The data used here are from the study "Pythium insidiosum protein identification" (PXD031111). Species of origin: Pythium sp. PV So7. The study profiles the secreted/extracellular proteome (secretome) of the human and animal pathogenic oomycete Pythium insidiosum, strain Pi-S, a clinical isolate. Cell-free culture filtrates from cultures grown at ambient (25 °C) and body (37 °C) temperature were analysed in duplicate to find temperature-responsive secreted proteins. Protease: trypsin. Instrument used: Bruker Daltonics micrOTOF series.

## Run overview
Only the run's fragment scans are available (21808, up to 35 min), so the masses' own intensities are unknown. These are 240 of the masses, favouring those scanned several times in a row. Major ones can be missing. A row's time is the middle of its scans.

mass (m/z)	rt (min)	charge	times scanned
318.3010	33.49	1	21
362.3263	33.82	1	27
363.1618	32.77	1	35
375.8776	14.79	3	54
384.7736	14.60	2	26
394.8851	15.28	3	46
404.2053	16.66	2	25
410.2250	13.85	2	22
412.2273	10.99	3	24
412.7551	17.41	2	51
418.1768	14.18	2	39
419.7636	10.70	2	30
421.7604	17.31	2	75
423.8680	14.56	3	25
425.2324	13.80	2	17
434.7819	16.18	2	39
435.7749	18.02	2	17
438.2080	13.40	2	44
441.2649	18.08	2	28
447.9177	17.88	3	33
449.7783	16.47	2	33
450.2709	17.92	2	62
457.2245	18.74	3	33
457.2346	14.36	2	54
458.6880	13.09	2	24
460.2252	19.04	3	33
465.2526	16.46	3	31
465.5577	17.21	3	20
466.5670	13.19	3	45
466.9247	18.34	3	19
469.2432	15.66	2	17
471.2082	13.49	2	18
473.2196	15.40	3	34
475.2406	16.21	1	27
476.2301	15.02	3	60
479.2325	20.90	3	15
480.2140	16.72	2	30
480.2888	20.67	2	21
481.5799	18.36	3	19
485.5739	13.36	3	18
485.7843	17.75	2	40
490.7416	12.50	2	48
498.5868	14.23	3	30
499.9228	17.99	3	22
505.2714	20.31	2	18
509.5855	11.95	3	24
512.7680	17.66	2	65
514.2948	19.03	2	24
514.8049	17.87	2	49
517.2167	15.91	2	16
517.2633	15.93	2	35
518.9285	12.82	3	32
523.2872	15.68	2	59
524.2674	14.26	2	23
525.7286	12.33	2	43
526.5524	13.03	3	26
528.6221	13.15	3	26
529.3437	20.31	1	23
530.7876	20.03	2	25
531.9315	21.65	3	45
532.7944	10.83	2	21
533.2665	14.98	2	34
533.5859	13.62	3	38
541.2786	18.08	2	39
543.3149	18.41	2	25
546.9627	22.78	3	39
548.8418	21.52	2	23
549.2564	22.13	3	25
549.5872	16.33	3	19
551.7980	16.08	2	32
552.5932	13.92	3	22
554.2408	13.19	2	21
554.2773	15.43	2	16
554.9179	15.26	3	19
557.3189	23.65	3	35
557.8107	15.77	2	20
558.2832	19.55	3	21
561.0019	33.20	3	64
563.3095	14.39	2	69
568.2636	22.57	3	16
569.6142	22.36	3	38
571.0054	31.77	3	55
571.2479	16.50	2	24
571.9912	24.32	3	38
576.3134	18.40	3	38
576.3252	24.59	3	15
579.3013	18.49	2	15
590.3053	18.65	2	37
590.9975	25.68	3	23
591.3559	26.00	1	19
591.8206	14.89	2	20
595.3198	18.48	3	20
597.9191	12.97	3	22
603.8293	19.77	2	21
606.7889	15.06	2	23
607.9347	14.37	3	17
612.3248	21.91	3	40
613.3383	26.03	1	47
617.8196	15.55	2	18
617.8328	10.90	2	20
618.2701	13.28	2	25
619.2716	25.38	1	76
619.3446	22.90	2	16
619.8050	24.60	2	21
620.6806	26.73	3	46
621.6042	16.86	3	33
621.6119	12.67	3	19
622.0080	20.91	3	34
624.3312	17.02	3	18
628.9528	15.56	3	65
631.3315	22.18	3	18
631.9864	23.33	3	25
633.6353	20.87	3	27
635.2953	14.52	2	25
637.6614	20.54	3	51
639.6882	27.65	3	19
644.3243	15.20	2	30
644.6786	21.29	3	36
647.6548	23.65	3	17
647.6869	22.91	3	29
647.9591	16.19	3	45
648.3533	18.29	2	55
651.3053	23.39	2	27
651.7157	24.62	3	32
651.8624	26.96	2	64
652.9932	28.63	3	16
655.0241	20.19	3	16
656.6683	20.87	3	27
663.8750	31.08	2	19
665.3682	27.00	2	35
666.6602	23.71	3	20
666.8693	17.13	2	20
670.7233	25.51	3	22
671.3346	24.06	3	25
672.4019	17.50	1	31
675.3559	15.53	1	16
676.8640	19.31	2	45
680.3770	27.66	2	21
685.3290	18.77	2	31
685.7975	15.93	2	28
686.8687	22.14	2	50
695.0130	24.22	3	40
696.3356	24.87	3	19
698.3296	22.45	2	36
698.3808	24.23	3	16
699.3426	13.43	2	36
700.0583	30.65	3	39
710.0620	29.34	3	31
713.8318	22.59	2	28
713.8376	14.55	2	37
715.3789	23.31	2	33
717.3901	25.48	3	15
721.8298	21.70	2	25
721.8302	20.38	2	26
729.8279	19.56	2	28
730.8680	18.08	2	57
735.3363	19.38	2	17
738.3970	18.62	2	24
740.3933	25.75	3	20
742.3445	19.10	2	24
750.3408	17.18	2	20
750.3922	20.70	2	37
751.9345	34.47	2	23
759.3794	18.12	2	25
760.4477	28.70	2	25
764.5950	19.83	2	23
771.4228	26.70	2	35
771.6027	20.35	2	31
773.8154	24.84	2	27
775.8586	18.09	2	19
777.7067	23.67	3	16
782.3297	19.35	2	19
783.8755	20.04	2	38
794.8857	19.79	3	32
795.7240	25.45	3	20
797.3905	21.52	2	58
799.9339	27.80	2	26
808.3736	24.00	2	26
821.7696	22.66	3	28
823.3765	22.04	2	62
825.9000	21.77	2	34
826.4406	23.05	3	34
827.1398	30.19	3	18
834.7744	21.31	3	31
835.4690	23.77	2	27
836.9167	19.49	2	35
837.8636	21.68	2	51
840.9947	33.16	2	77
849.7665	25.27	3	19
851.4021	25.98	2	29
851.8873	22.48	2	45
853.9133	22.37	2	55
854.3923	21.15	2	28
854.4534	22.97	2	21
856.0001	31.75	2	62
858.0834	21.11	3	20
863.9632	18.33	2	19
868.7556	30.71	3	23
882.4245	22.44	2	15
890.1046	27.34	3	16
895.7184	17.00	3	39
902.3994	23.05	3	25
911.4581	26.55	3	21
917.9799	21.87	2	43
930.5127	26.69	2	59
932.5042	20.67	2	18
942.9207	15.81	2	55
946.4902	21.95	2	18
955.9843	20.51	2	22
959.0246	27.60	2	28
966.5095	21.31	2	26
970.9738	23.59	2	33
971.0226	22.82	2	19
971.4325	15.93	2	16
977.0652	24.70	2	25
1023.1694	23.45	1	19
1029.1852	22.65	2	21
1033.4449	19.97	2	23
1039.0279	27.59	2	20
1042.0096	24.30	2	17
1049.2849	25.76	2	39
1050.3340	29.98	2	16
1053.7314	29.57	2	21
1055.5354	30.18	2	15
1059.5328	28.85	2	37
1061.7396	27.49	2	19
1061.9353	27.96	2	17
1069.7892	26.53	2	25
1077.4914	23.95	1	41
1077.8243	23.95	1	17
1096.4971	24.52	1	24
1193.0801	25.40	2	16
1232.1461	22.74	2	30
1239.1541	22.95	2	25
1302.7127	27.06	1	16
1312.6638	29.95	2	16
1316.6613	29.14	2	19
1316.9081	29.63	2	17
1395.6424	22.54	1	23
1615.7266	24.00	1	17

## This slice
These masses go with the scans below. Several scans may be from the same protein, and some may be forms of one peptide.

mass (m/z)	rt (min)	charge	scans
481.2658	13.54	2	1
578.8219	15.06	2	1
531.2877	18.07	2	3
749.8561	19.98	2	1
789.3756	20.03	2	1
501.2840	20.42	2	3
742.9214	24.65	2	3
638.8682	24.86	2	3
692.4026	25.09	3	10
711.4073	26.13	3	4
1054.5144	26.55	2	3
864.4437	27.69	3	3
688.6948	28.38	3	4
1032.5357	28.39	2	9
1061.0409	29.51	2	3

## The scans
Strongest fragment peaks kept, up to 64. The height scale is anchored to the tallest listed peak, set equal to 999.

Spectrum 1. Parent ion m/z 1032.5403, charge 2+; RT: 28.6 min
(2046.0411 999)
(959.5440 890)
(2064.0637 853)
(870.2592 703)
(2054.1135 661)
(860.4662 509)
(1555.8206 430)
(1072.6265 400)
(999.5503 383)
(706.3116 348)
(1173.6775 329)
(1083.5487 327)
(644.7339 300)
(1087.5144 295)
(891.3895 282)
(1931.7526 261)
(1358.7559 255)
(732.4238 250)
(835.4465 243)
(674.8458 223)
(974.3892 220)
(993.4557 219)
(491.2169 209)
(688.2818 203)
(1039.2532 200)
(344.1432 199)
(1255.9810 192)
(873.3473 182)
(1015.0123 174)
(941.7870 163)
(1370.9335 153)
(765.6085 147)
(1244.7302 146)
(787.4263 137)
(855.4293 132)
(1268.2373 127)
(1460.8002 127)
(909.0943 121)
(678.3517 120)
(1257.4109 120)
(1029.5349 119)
Interpreted peaks:
732.4238,y8
860.4662,y9
959.5440,y10
1072.6265,y11
1173.6775,y12
1244.7302,y13
1358.7559,y14
787.4263,y16++
344.1432,b3
491.2169,b4
706.3116,b6
891.3895,b8
1555.8206,y16-H2O
688.2818,b6-H2O
1087.5144,b10-H2O
Top candidate: DDLFNTNATIVQSLATAAAK [0.90]

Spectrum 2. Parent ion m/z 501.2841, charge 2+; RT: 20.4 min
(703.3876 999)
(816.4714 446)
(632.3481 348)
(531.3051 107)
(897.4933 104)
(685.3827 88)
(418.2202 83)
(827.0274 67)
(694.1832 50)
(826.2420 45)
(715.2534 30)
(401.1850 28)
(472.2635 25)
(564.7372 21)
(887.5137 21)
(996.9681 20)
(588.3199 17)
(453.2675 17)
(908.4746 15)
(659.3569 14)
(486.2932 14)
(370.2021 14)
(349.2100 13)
Interpreted peaks:
418.2202,y3
531.3051,y4
632.3481,y5
703.3876,y6
816.4714,y7
887.5137,y8
370.2021,b4
685.3827,y6-H2O
Top candidate: NAIATIWGR [0.99]

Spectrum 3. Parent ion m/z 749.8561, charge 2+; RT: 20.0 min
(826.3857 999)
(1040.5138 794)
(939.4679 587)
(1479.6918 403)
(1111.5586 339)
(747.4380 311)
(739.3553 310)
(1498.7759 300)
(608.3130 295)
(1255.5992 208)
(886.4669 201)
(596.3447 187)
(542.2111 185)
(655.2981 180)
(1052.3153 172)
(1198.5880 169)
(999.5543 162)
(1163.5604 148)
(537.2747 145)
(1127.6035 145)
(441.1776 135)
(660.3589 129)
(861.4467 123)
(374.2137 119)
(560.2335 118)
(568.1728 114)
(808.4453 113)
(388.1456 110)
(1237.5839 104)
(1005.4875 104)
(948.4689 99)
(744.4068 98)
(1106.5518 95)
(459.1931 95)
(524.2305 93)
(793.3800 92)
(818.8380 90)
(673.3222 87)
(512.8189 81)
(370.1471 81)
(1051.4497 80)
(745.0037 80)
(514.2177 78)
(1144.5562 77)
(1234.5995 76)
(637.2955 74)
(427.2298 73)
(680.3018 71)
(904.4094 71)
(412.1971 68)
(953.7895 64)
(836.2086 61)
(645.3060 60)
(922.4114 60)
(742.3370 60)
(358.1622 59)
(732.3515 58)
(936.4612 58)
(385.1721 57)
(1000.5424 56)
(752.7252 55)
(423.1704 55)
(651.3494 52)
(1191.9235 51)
Interpreted peaks:
374.2137,y4
537.2747,y5
608.3130,y6
739.3553,y7
826.3857,y8
939.4679,y9
1040.5138,y10
1111.5586,y11
1198.5880,y12
1255.5992,y13
388.1456,b5
560.2335,b7
673.3222,b8
1237.5839,y13-H2O
441.1776,b6-H2O
655.2981,b8-H2O
742.3370,b9-H2O
Top candidate: DGAGSATLSMAYAGAR [0.99]

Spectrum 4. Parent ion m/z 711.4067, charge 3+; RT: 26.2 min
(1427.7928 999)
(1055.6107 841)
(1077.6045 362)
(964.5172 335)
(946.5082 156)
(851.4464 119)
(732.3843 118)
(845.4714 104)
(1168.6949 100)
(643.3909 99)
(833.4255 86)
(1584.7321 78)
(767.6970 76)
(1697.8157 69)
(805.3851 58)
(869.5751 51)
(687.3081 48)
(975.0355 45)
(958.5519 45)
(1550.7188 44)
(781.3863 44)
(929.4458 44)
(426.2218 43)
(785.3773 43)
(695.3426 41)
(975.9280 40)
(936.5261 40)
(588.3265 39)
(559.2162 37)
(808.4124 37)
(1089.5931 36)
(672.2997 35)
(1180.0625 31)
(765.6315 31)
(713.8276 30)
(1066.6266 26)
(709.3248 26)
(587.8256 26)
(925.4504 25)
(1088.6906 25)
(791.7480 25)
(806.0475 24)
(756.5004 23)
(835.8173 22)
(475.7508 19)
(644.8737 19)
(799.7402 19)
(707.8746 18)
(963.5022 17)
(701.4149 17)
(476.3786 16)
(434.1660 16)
Interpreted peaks:
732.3843,y7
845.4714,y8
958.5519,y9
1055.6107,y10
1168.6949,y11
851.4464,b9
426.2218,b9++
964.5172,b10
1077.6045,b11
587.8256,b12++
833.4255,b9-H2O
946.5082,b10-H2O
936.5261,a10
Top candidate: [Carbamidomethyl]-VIGGHAGTTILPLLSQLEGAK [0.30]; else VIGGH[Carbamidomethyl]AGTTILPLLSQLEGAK [0.05]

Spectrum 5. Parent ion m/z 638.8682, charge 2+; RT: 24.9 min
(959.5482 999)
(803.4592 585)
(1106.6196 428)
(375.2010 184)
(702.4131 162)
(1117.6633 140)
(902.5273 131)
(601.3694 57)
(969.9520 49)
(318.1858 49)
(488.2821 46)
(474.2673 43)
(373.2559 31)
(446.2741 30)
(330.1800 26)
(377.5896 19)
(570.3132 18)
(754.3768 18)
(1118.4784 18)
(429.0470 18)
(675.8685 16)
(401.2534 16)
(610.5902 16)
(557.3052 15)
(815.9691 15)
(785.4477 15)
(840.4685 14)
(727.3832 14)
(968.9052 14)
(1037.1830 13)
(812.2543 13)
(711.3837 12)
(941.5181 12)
Interpreted peaks:
373.2559,y3
488.2821,y4
601.3694,y5
702.4131,y6
803.4592,y7
902.5273,y8
959.5482,y9
1106.6196,y10
318.1858,b2
375.2010,b3
474.2673,b4
785.4477,y7-H2O
557.3052,b5-H2O
446.2741,a4
Top candidate: [Carbamidomethyl]-LFGVTTLDVVR [0.85]

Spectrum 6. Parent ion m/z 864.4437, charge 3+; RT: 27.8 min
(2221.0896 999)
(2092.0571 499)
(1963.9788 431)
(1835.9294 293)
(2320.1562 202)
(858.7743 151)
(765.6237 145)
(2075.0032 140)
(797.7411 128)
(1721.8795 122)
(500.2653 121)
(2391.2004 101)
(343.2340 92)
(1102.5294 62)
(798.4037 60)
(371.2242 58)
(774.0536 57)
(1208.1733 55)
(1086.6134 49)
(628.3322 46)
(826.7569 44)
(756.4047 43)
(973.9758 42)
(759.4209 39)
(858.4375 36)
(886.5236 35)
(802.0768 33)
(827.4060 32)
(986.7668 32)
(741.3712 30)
Interpreted peaks:
1086.6134,y9
1721.8795,y14
1835.9294,y15
1963.9788,y16
2092.0571,y17
2221.0896,y18
2320.1562,y19
774.0536,y19+++
2391.2004,y20
371.2242,b4
500.2653,b5
628.3322,b6
973.9758,y16-NH3++
2075.0032,y17-NH3
1102.5294,y18-NH3++
343.2340,a4
858.4375,prec-H2O+++
858.7743,prec-NH3+++
Top candidate: LSAVEQQNFDEMIVDLEKQINK [0.90]

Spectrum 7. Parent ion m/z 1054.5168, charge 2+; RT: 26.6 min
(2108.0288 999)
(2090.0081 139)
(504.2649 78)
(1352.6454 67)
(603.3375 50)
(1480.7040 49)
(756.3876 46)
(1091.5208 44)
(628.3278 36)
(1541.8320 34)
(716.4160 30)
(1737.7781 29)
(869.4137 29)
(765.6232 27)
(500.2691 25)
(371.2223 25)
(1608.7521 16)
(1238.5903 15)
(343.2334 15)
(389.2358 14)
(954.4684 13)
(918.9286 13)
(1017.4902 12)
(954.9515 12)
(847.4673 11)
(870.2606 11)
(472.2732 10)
Against scan 6, this peptide measures about 483.29 Da lighter. Recurring here: that scan's b4, b5 and b6. Moved by the same mass: scan 6's y9 to 603.3375 (y5 here), y14 to 1238.5903 (y10 here), y15 to 1352.6454 (y11 here), y16 to 1480.7040 (y12 here), y17 to 1608.7521 (y13 here).
Interpreted peaks:
389.2358,y3
504.2649,y4
603.3375,y5
716.4160,y6
847.4673,y7
1091.5208,y9
1238.5903,y10
1352.6454,y11
1480.7040,y12
1608.7521,y13
1737.7781,y14
869.4137,y14++
918.9286,y15++
954.4684,y16++
371.2223,b4
500.2691,b5
628.3278,b6
756.3876,b7
1017.4902,b9
343.2334,a4
472.2732,a5
Top candidate: LSAVEQQNFDEMIVDLEK [0.99]

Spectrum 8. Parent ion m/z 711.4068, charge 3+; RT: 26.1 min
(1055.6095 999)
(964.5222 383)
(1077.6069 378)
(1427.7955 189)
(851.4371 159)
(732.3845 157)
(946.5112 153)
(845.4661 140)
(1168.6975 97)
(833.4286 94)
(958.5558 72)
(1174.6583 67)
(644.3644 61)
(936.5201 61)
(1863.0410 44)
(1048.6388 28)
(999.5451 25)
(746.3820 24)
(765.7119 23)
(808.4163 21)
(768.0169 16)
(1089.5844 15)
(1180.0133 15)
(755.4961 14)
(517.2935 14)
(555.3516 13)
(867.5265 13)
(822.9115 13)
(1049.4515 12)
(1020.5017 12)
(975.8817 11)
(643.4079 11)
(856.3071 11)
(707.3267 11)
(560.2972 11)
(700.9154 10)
Interpreted peaks:
517.2935,y5
732.3845,y7
845.4661,y8
958.5558,y9
1055.6095,y10
1168.6975,y11
1863.0410,y19
851.4371,b9
964.5222,b10
1077.6069,b11
1174.6583,b12
700.9154,b14++
833.4286,b9-H2O
946.5112,b10-H2O
936.5201,a10
Top candidate: [Carbamidomethyl]-VIGGHAGTTILPLLSQLEGAK [0.30]; else VIGGH[Carbamidomethyl]AGTTILPLLSQLEGAK [0.05]

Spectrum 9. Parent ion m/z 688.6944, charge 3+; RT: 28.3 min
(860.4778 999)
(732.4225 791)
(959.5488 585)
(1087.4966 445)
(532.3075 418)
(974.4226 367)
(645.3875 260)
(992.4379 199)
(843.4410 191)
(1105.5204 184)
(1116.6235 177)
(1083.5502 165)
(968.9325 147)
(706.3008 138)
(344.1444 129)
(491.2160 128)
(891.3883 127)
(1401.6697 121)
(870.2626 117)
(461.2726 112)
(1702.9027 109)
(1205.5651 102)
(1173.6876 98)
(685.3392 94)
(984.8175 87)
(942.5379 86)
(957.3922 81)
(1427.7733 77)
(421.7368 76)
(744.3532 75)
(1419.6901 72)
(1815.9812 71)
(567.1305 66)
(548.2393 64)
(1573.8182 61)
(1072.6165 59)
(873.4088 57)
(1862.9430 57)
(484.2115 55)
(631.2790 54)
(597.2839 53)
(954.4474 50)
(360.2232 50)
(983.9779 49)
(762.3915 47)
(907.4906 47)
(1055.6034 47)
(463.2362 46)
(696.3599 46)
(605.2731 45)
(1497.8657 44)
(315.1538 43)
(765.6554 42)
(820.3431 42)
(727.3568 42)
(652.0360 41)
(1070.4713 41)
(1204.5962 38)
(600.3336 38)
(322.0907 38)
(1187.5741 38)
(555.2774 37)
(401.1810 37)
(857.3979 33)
Same neutral mass as scan 1, in a different charge state and at about the same time. Shared peaks include that scan's b4, b6, b8, y8, y9, y10, y11 and y12.
Interpreted peaks:
360.2232,y4
461.2726,y5
532.3075,y6
645.3875,y7
732.4225,y8
860.4778,y9
959.5488,y10
1072.6165,y11
1173.6876,y12
344.1444,b3
491.2160,b4
706.3008,b6
820.3431,b7
891.3883,b8
992.4379,b9
1105.5204,b10
1204.5962,b11
1419.6901,b13
843.4410,y9-NH3
421.7368,y9-H2O++
942.5379,y10-NH3
1055.6034,y11-NH3
1702.9027,y17-H2O
1815.9812,y18-H2O
974.4226,b9-H2O
1087.4966,b10-H2O
1187.5741,b11-NH3
1401.6697,b13-H2O
Top candidate: DDLFNTNATIVQSLATAAAK [0.99]

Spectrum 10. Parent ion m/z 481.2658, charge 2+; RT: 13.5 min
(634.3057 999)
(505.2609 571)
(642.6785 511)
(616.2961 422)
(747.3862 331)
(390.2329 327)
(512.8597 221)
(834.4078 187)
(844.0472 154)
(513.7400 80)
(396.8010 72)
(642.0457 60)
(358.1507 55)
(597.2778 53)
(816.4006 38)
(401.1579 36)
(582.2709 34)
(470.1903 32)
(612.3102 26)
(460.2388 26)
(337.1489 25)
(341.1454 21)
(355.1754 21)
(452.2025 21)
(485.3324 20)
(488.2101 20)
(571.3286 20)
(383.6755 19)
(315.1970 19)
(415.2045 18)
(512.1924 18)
Interpreted peaks: no assignments
Top candidate: no peptide assigned

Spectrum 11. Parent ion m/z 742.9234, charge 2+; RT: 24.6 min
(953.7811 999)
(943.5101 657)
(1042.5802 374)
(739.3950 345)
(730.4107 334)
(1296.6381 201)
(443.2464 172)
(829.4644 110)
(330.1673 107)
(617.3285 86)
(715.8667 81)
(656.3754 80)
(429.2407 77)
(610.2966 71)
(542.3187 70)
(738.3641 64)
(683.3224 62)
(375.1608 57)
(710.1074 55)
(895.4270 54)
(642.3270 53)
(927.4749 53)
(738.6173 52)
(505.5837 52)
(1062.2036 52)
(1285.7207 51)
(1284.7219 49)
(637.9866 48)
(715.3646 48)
Interpreted peaks:
617.3285,y5
730.4107,y6
829.4644,y7
943.5101,y8
1042.5802,y9
1284.7219,y11
330.1673,b3
443.2464,b4
542.3187,b5
1285.7207,y11 isotope
Top candidate: VTEIVNVLDVEVR [0.99]

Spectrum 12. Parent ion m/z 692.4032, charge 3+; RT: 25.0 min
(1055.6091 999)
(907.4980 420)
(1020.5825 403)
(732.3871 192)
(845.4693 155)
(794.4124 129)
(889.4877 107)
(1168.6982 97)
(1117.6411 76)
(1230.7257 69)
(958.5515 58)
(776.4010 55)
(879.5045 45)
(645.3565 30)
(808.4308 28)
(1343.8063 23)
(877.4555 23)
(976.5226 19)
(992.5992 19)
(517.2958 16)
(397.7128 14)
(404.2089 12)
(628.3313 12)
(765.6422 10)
Interpreted peaks:
404.2089,y4
517.2958,y5
645.3565,y6
732.3871,y7
845.4693,y8
958.5515,y9
1055.6091,y10
1168.6982,y11
794.4124,b9
397.7128,b9++
907.4980,b10
1020.5825,b11
1117.6411,b12
1230.7257,b13
1343.8063,b14
628.3313,y6-NH3
776.4010,b9-H2O
889.4877,b10-H2O
879.5045,a10
Top candidate: VIGGHAGTTILPLLSQLEGAK [0.90]

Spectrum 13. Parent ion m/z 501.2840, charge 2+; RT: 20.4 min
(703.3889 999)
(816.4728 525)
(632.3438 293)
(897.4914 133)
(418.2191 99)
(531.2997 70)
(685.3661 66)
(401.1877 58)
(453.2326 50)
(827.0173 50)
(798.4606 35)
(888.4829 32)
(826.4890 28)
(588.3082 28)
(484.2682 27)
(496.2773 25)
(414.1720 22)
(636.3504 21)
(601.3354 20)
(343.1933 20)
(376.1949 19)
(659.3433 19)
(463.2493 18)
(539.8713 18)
Same precursor as scan 2 and at about the same time. The peaks in common include that scan's y3, y4, y5, y6 and y7.
Interpreted peaks:
418.2191,y3
531.2997,y4
632.3438,y5
703.3889,y6
816.4728,y7
401.1877,y3-NH3
343.1933,y6-H2O++
798.4606,y7-H2O
Top candidate: NAIATIWGR [0.99]

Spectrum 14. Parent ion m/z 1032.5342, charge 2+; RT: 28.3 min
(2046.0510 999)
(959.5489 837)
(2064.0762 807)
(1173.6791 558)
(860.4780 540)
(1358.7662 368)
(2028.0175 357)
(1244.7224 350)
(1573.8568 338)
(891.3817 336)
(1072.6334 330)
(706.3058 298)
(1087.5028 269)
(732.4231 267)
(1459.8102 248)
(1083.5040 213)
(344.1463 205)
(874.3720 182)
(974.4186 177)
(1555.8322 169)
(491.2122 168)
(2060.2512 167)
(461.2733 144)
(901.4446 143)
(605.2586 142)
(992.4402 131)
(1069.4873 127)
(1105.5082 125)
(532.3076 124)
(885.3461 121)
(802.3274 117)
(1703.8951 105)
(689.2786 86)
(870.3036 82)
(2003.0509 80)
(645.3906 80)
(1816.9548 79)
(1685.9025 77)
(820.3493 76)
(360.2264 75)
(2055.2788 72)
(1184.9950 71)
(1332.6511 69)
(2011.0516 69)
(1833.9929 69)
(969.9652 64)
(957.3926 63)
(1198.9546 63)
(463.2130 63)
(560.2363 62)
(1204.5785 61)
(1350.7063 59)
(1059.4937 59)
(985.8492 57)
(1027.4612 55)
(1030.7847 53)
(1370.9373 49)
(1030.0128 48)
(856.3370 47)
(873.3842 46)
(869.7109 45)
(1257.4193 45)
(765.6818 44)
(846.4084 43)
Same neutral mass as scan 9, at another charge and at about the same time. Recurring here: scan 9's y5, y6, y7, y8, y9, y10, y11 and y12.
Interpreted peaks:
360.2264,y4
461.2733,y5
532.3076,y6
645.3906,y7
732.4231,y8
860.4780,y9
959.5489,y10
1072.6334,y11
1173.6791,y12
1244.7224,y13
1358.7662,y14
1459.8102,y15
1573.8568,y16
1833.9929,y18
344.1463,b3
491.2122,b4
605.2586,b5
706.3058,b6
820.3493,b7
891.3817,b8
992.4402,b9
1105.5082,b10
1204.5785,b11
1332.6511,b12
1555.8322,y16-H2O
1703.8951,y17-NH3
1816.9548,y18-NH3
689.2786,b6-NH3
802.3274,b7-H2O
873.3842,b8-H2O
874.3720,b8-NH3
974.4186,b9-H2O
1087.5028,b10-H2O
Top candidate: DDLFNTNATIVQSLATAAAK [0.99]

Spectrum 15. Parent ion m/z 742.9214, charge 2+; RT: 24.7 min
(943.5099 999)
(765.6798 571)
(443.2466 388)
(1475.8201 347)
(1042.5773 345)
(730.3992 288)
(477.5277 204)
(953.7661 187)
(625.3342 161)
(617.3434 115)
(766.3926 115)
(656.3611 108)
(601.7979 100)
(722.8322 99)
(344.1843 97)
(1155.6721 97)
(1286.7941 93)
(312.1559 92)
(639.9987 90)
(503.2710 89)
Same precursor as scan 11 and at about the same time. Recurring here: scan 11's b4, y6, y8 and y9.
Interpreted peaks:
730.3992,y6
943.5099,y8
1042.5773,y9
1155.6721,y10
443.2466,b4
656.3611,b6
312.1559,b3-H2O
Top candidate: VTEIVNVLDVEVR [0.90]

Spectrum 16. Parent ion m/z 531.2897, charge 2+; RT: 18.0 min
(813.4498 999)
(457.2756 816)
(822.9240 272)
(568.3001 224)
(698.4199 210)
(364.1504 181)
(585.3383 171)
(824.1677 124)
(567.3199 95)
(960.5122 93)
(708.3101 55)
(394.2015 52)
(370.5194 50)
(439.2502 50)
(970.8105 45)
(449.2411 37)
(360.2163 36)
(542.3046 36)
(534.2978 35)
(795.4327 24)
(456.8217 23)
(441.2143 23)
Interpreted peaks:
457.2756,y5
585.3383,y6
698.4199,y7
813.4498,y8
960.5122,y9
364.1504,b3
568.3001,y6-NH3
795.4327,y8-H2O
Top candidate: TFDIQPGGVK [0.99]

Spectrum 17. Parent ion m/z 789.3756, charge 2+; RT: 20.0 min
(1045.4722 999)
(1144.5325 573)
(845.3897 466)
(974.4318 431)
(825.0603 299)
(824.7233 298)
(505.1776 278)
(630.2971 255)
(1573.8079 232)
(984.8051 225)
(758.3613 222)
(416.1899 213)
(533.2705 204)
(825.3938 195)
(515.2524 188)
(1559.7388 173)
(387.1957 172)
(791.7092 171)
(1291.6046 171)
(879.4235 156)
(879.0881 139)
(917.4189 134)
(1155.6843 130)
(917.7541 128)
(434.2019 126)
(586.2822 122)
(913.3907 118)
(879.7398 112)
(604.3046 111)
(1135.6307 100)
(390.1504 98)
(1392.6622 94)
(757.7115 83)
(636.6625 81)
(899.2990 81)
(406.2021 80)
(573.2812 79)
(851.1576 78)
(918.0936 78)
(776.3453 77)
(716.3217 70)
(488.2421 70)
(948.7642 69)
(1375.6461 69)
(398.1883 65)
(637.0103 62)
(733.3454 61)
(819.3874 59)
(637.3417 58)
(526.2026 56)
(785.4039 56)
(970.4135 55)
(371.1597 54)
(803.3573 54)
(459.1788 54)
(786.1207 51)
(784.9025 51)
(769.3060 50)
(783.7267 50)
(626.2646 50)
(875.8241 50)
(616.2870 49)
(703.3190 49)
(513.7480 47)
Interpreted peaks: no assignments
Top candidate: no confident match

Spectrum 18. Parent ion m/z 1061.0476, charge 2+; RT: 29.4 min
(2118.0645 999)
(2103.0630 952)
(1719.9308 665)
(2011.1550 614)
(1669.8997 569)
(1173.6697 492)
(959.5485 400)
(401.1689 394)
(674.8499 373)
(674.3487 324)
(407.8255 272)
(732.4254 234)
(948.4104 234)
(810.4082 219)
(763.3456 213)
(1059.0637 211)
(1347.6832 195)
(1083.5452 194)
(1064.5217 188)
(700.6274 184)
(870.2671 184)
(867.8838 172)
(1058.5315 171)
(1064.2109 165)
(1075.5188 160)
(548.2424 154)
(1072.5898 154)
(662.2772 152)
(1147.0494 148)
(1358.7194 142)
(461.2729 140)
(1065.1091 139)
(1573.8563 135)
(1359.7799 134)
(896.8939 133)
Interpreted peaks:
461.2729,y5
732.4254,y8
959.5485,y10
1173.6697,y12
1573.8563,y16
401.1689,b3
548.2424,b4
662.2772,b5
948.4104,b8
Top candidate: [Carbamidomethyl]-DDLFNTNATIVQSLATAAAK [0.40]

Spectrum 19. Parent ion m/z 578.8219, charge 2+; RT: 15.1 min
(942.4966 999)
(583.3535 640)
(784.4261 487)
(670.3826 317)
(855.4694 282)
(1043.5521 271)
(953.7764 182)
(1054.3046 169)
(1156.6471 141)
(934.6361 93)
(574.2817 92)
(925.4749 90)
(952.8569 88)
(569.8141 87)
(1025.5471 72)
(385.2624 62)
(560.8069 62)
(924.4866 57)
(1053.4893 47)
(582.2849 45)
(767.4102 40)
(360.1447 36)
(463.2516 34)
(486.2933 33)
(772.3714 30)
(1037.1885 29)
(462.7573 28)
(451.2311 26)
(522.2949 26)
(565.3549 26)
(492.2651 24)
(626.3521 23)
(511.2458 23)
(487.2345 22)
Interpreted peaks:
385.2624,y3
583.3535,y5
670.3826,y6
784.4261,y7
855.4694,y8
942.4966,y9
1043.5521,y10
574.2817,b6
772.3714,b8
565.3549,y5-H2O
767.4102,y7-NH3
924.4866,y9-H2O
925.4749,y9-NH3
462.7573,y9-H2O++
1025.5471,y10-H2O
569.8141,prec-H2O++
Top candidate: LTSANSPTPIR [0.99]

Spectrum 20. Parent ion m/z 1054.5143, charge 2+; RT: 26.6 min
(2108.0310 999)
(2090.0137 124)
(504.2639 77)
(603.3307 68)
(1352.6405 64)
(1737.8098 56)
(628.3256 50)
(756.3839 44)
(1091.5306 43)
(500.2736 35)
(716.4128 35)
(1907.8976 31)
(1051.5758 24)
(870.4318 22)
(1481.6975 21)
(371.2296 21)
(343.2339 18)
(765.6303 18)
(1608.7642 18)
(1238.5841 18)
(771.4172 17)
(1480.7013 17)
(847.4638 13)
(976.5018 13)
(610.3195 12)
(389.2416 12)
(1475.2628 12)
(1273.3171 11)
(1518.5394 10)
The same precursor as scan 7 and at about the same time. The peaks in common include scan 7's y6, y7, y9, y10, y11, y12, y13 and y14.
Interpreted peaks:
389.2416,y3
504.2639,y4
603.3307,y5
716.4128,y6
847.4638,y7
976.5018,y8
1091.5306,y9
1238.5841,y10
1352.6405,y11
1480.7013,y12
1608.7642,y13
1737.8098,y14
1907.8976,y16
371.2296,b4
500.2736,b5
628.3256,b6
756.3839,b7
870.4318,b8
610.3195,b6-H2O
343.2339,a4
2108.0310,prec
1481.6975,y12 isotope
Top candidate: LSAVEQQNFDEMIVDLEK [0.99]

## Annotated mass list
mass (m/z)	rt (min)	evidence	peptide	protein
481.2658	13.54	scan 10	unlabelled	-
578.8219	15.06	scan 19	LTSANSPTPIR	Uncharacterized protein (A0AAD5M3D1)
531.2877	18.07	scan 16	TFDIQPGGVK	Uncharacterized protein (A0AAD5M3D1)
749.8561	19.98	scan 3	DGAGSATLSMAYAGAR	Malate dehydrogenase (A0AAD5LJL8)
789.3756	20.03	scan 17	unlabelled	-
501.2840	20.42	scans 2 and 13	NAIATIWGR	Uncharacterized protein (A0AAD5M3D1)
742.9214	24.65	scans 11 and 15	VTEIVNVLDVEVR	Uncharacterized protein (A0AAD5QAK3)
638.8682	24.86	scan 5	[Carbamidomethyl]-LFGVTTLDVVR	Malate dehydrogenase (A0AAD5LJL8)
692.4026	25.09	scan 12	VIGGHAGTTILPLLSQLEGAK	Malate dehydrogenase (A0AAD5LJL8)
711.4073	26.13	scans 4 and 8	[Carbamidomethyl]-VIGGHAGTTILPLLSQLEGAK (only a guess)	Malate dehydrogenase (A0AAD5LJL8), if the peptide is right
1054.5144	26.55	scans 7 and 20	LSAVEQQNFDEMIVDLEK	Malate dehydrogenase (A0AAD5LJL8)
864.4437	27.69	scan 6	LSAVEQQNFDEMIVDLEKQINK	Malate dehydrogenase (A0AAD5LJL8)
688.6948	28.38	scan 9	DDLFNTNATIVQSLATAAAK	Malate dehydrogenase (A0AAD5LJL8)
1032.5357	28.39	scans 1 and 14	DDLFNTNATIVQSLATAAAK	Malate dehydrogenase (A0AAD5LJL8)
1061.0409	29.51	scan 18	[Carbamidomethyl]-DDLFNTNATIVQSLATAAAK (only a guess)	Malate dehydrogenase (A0AAD5LJL8), if the peptide is right

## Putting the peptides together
- Scans 1, 3, 5, 6, 7, 9, 12, 14 and 20: 6 peptides of Malate dehydrogenase (P43SY_008610, A0AAD5LJL8, Pythium insidiosum). These scans cover residues 106-125, 161-171, 191-211, 236-251 and 315-336 of its 344 residues. Scans 4, 8 and 18 may belong here too.
- Scans 2, 13, 16 and 19: 3 peptides of Uncharacterized protein (P43SY_009234, A0AAD5M3D1, Pythium insidiosum). These scans cover residues 201-211, 337-345 and 371-380 of its 444 residues.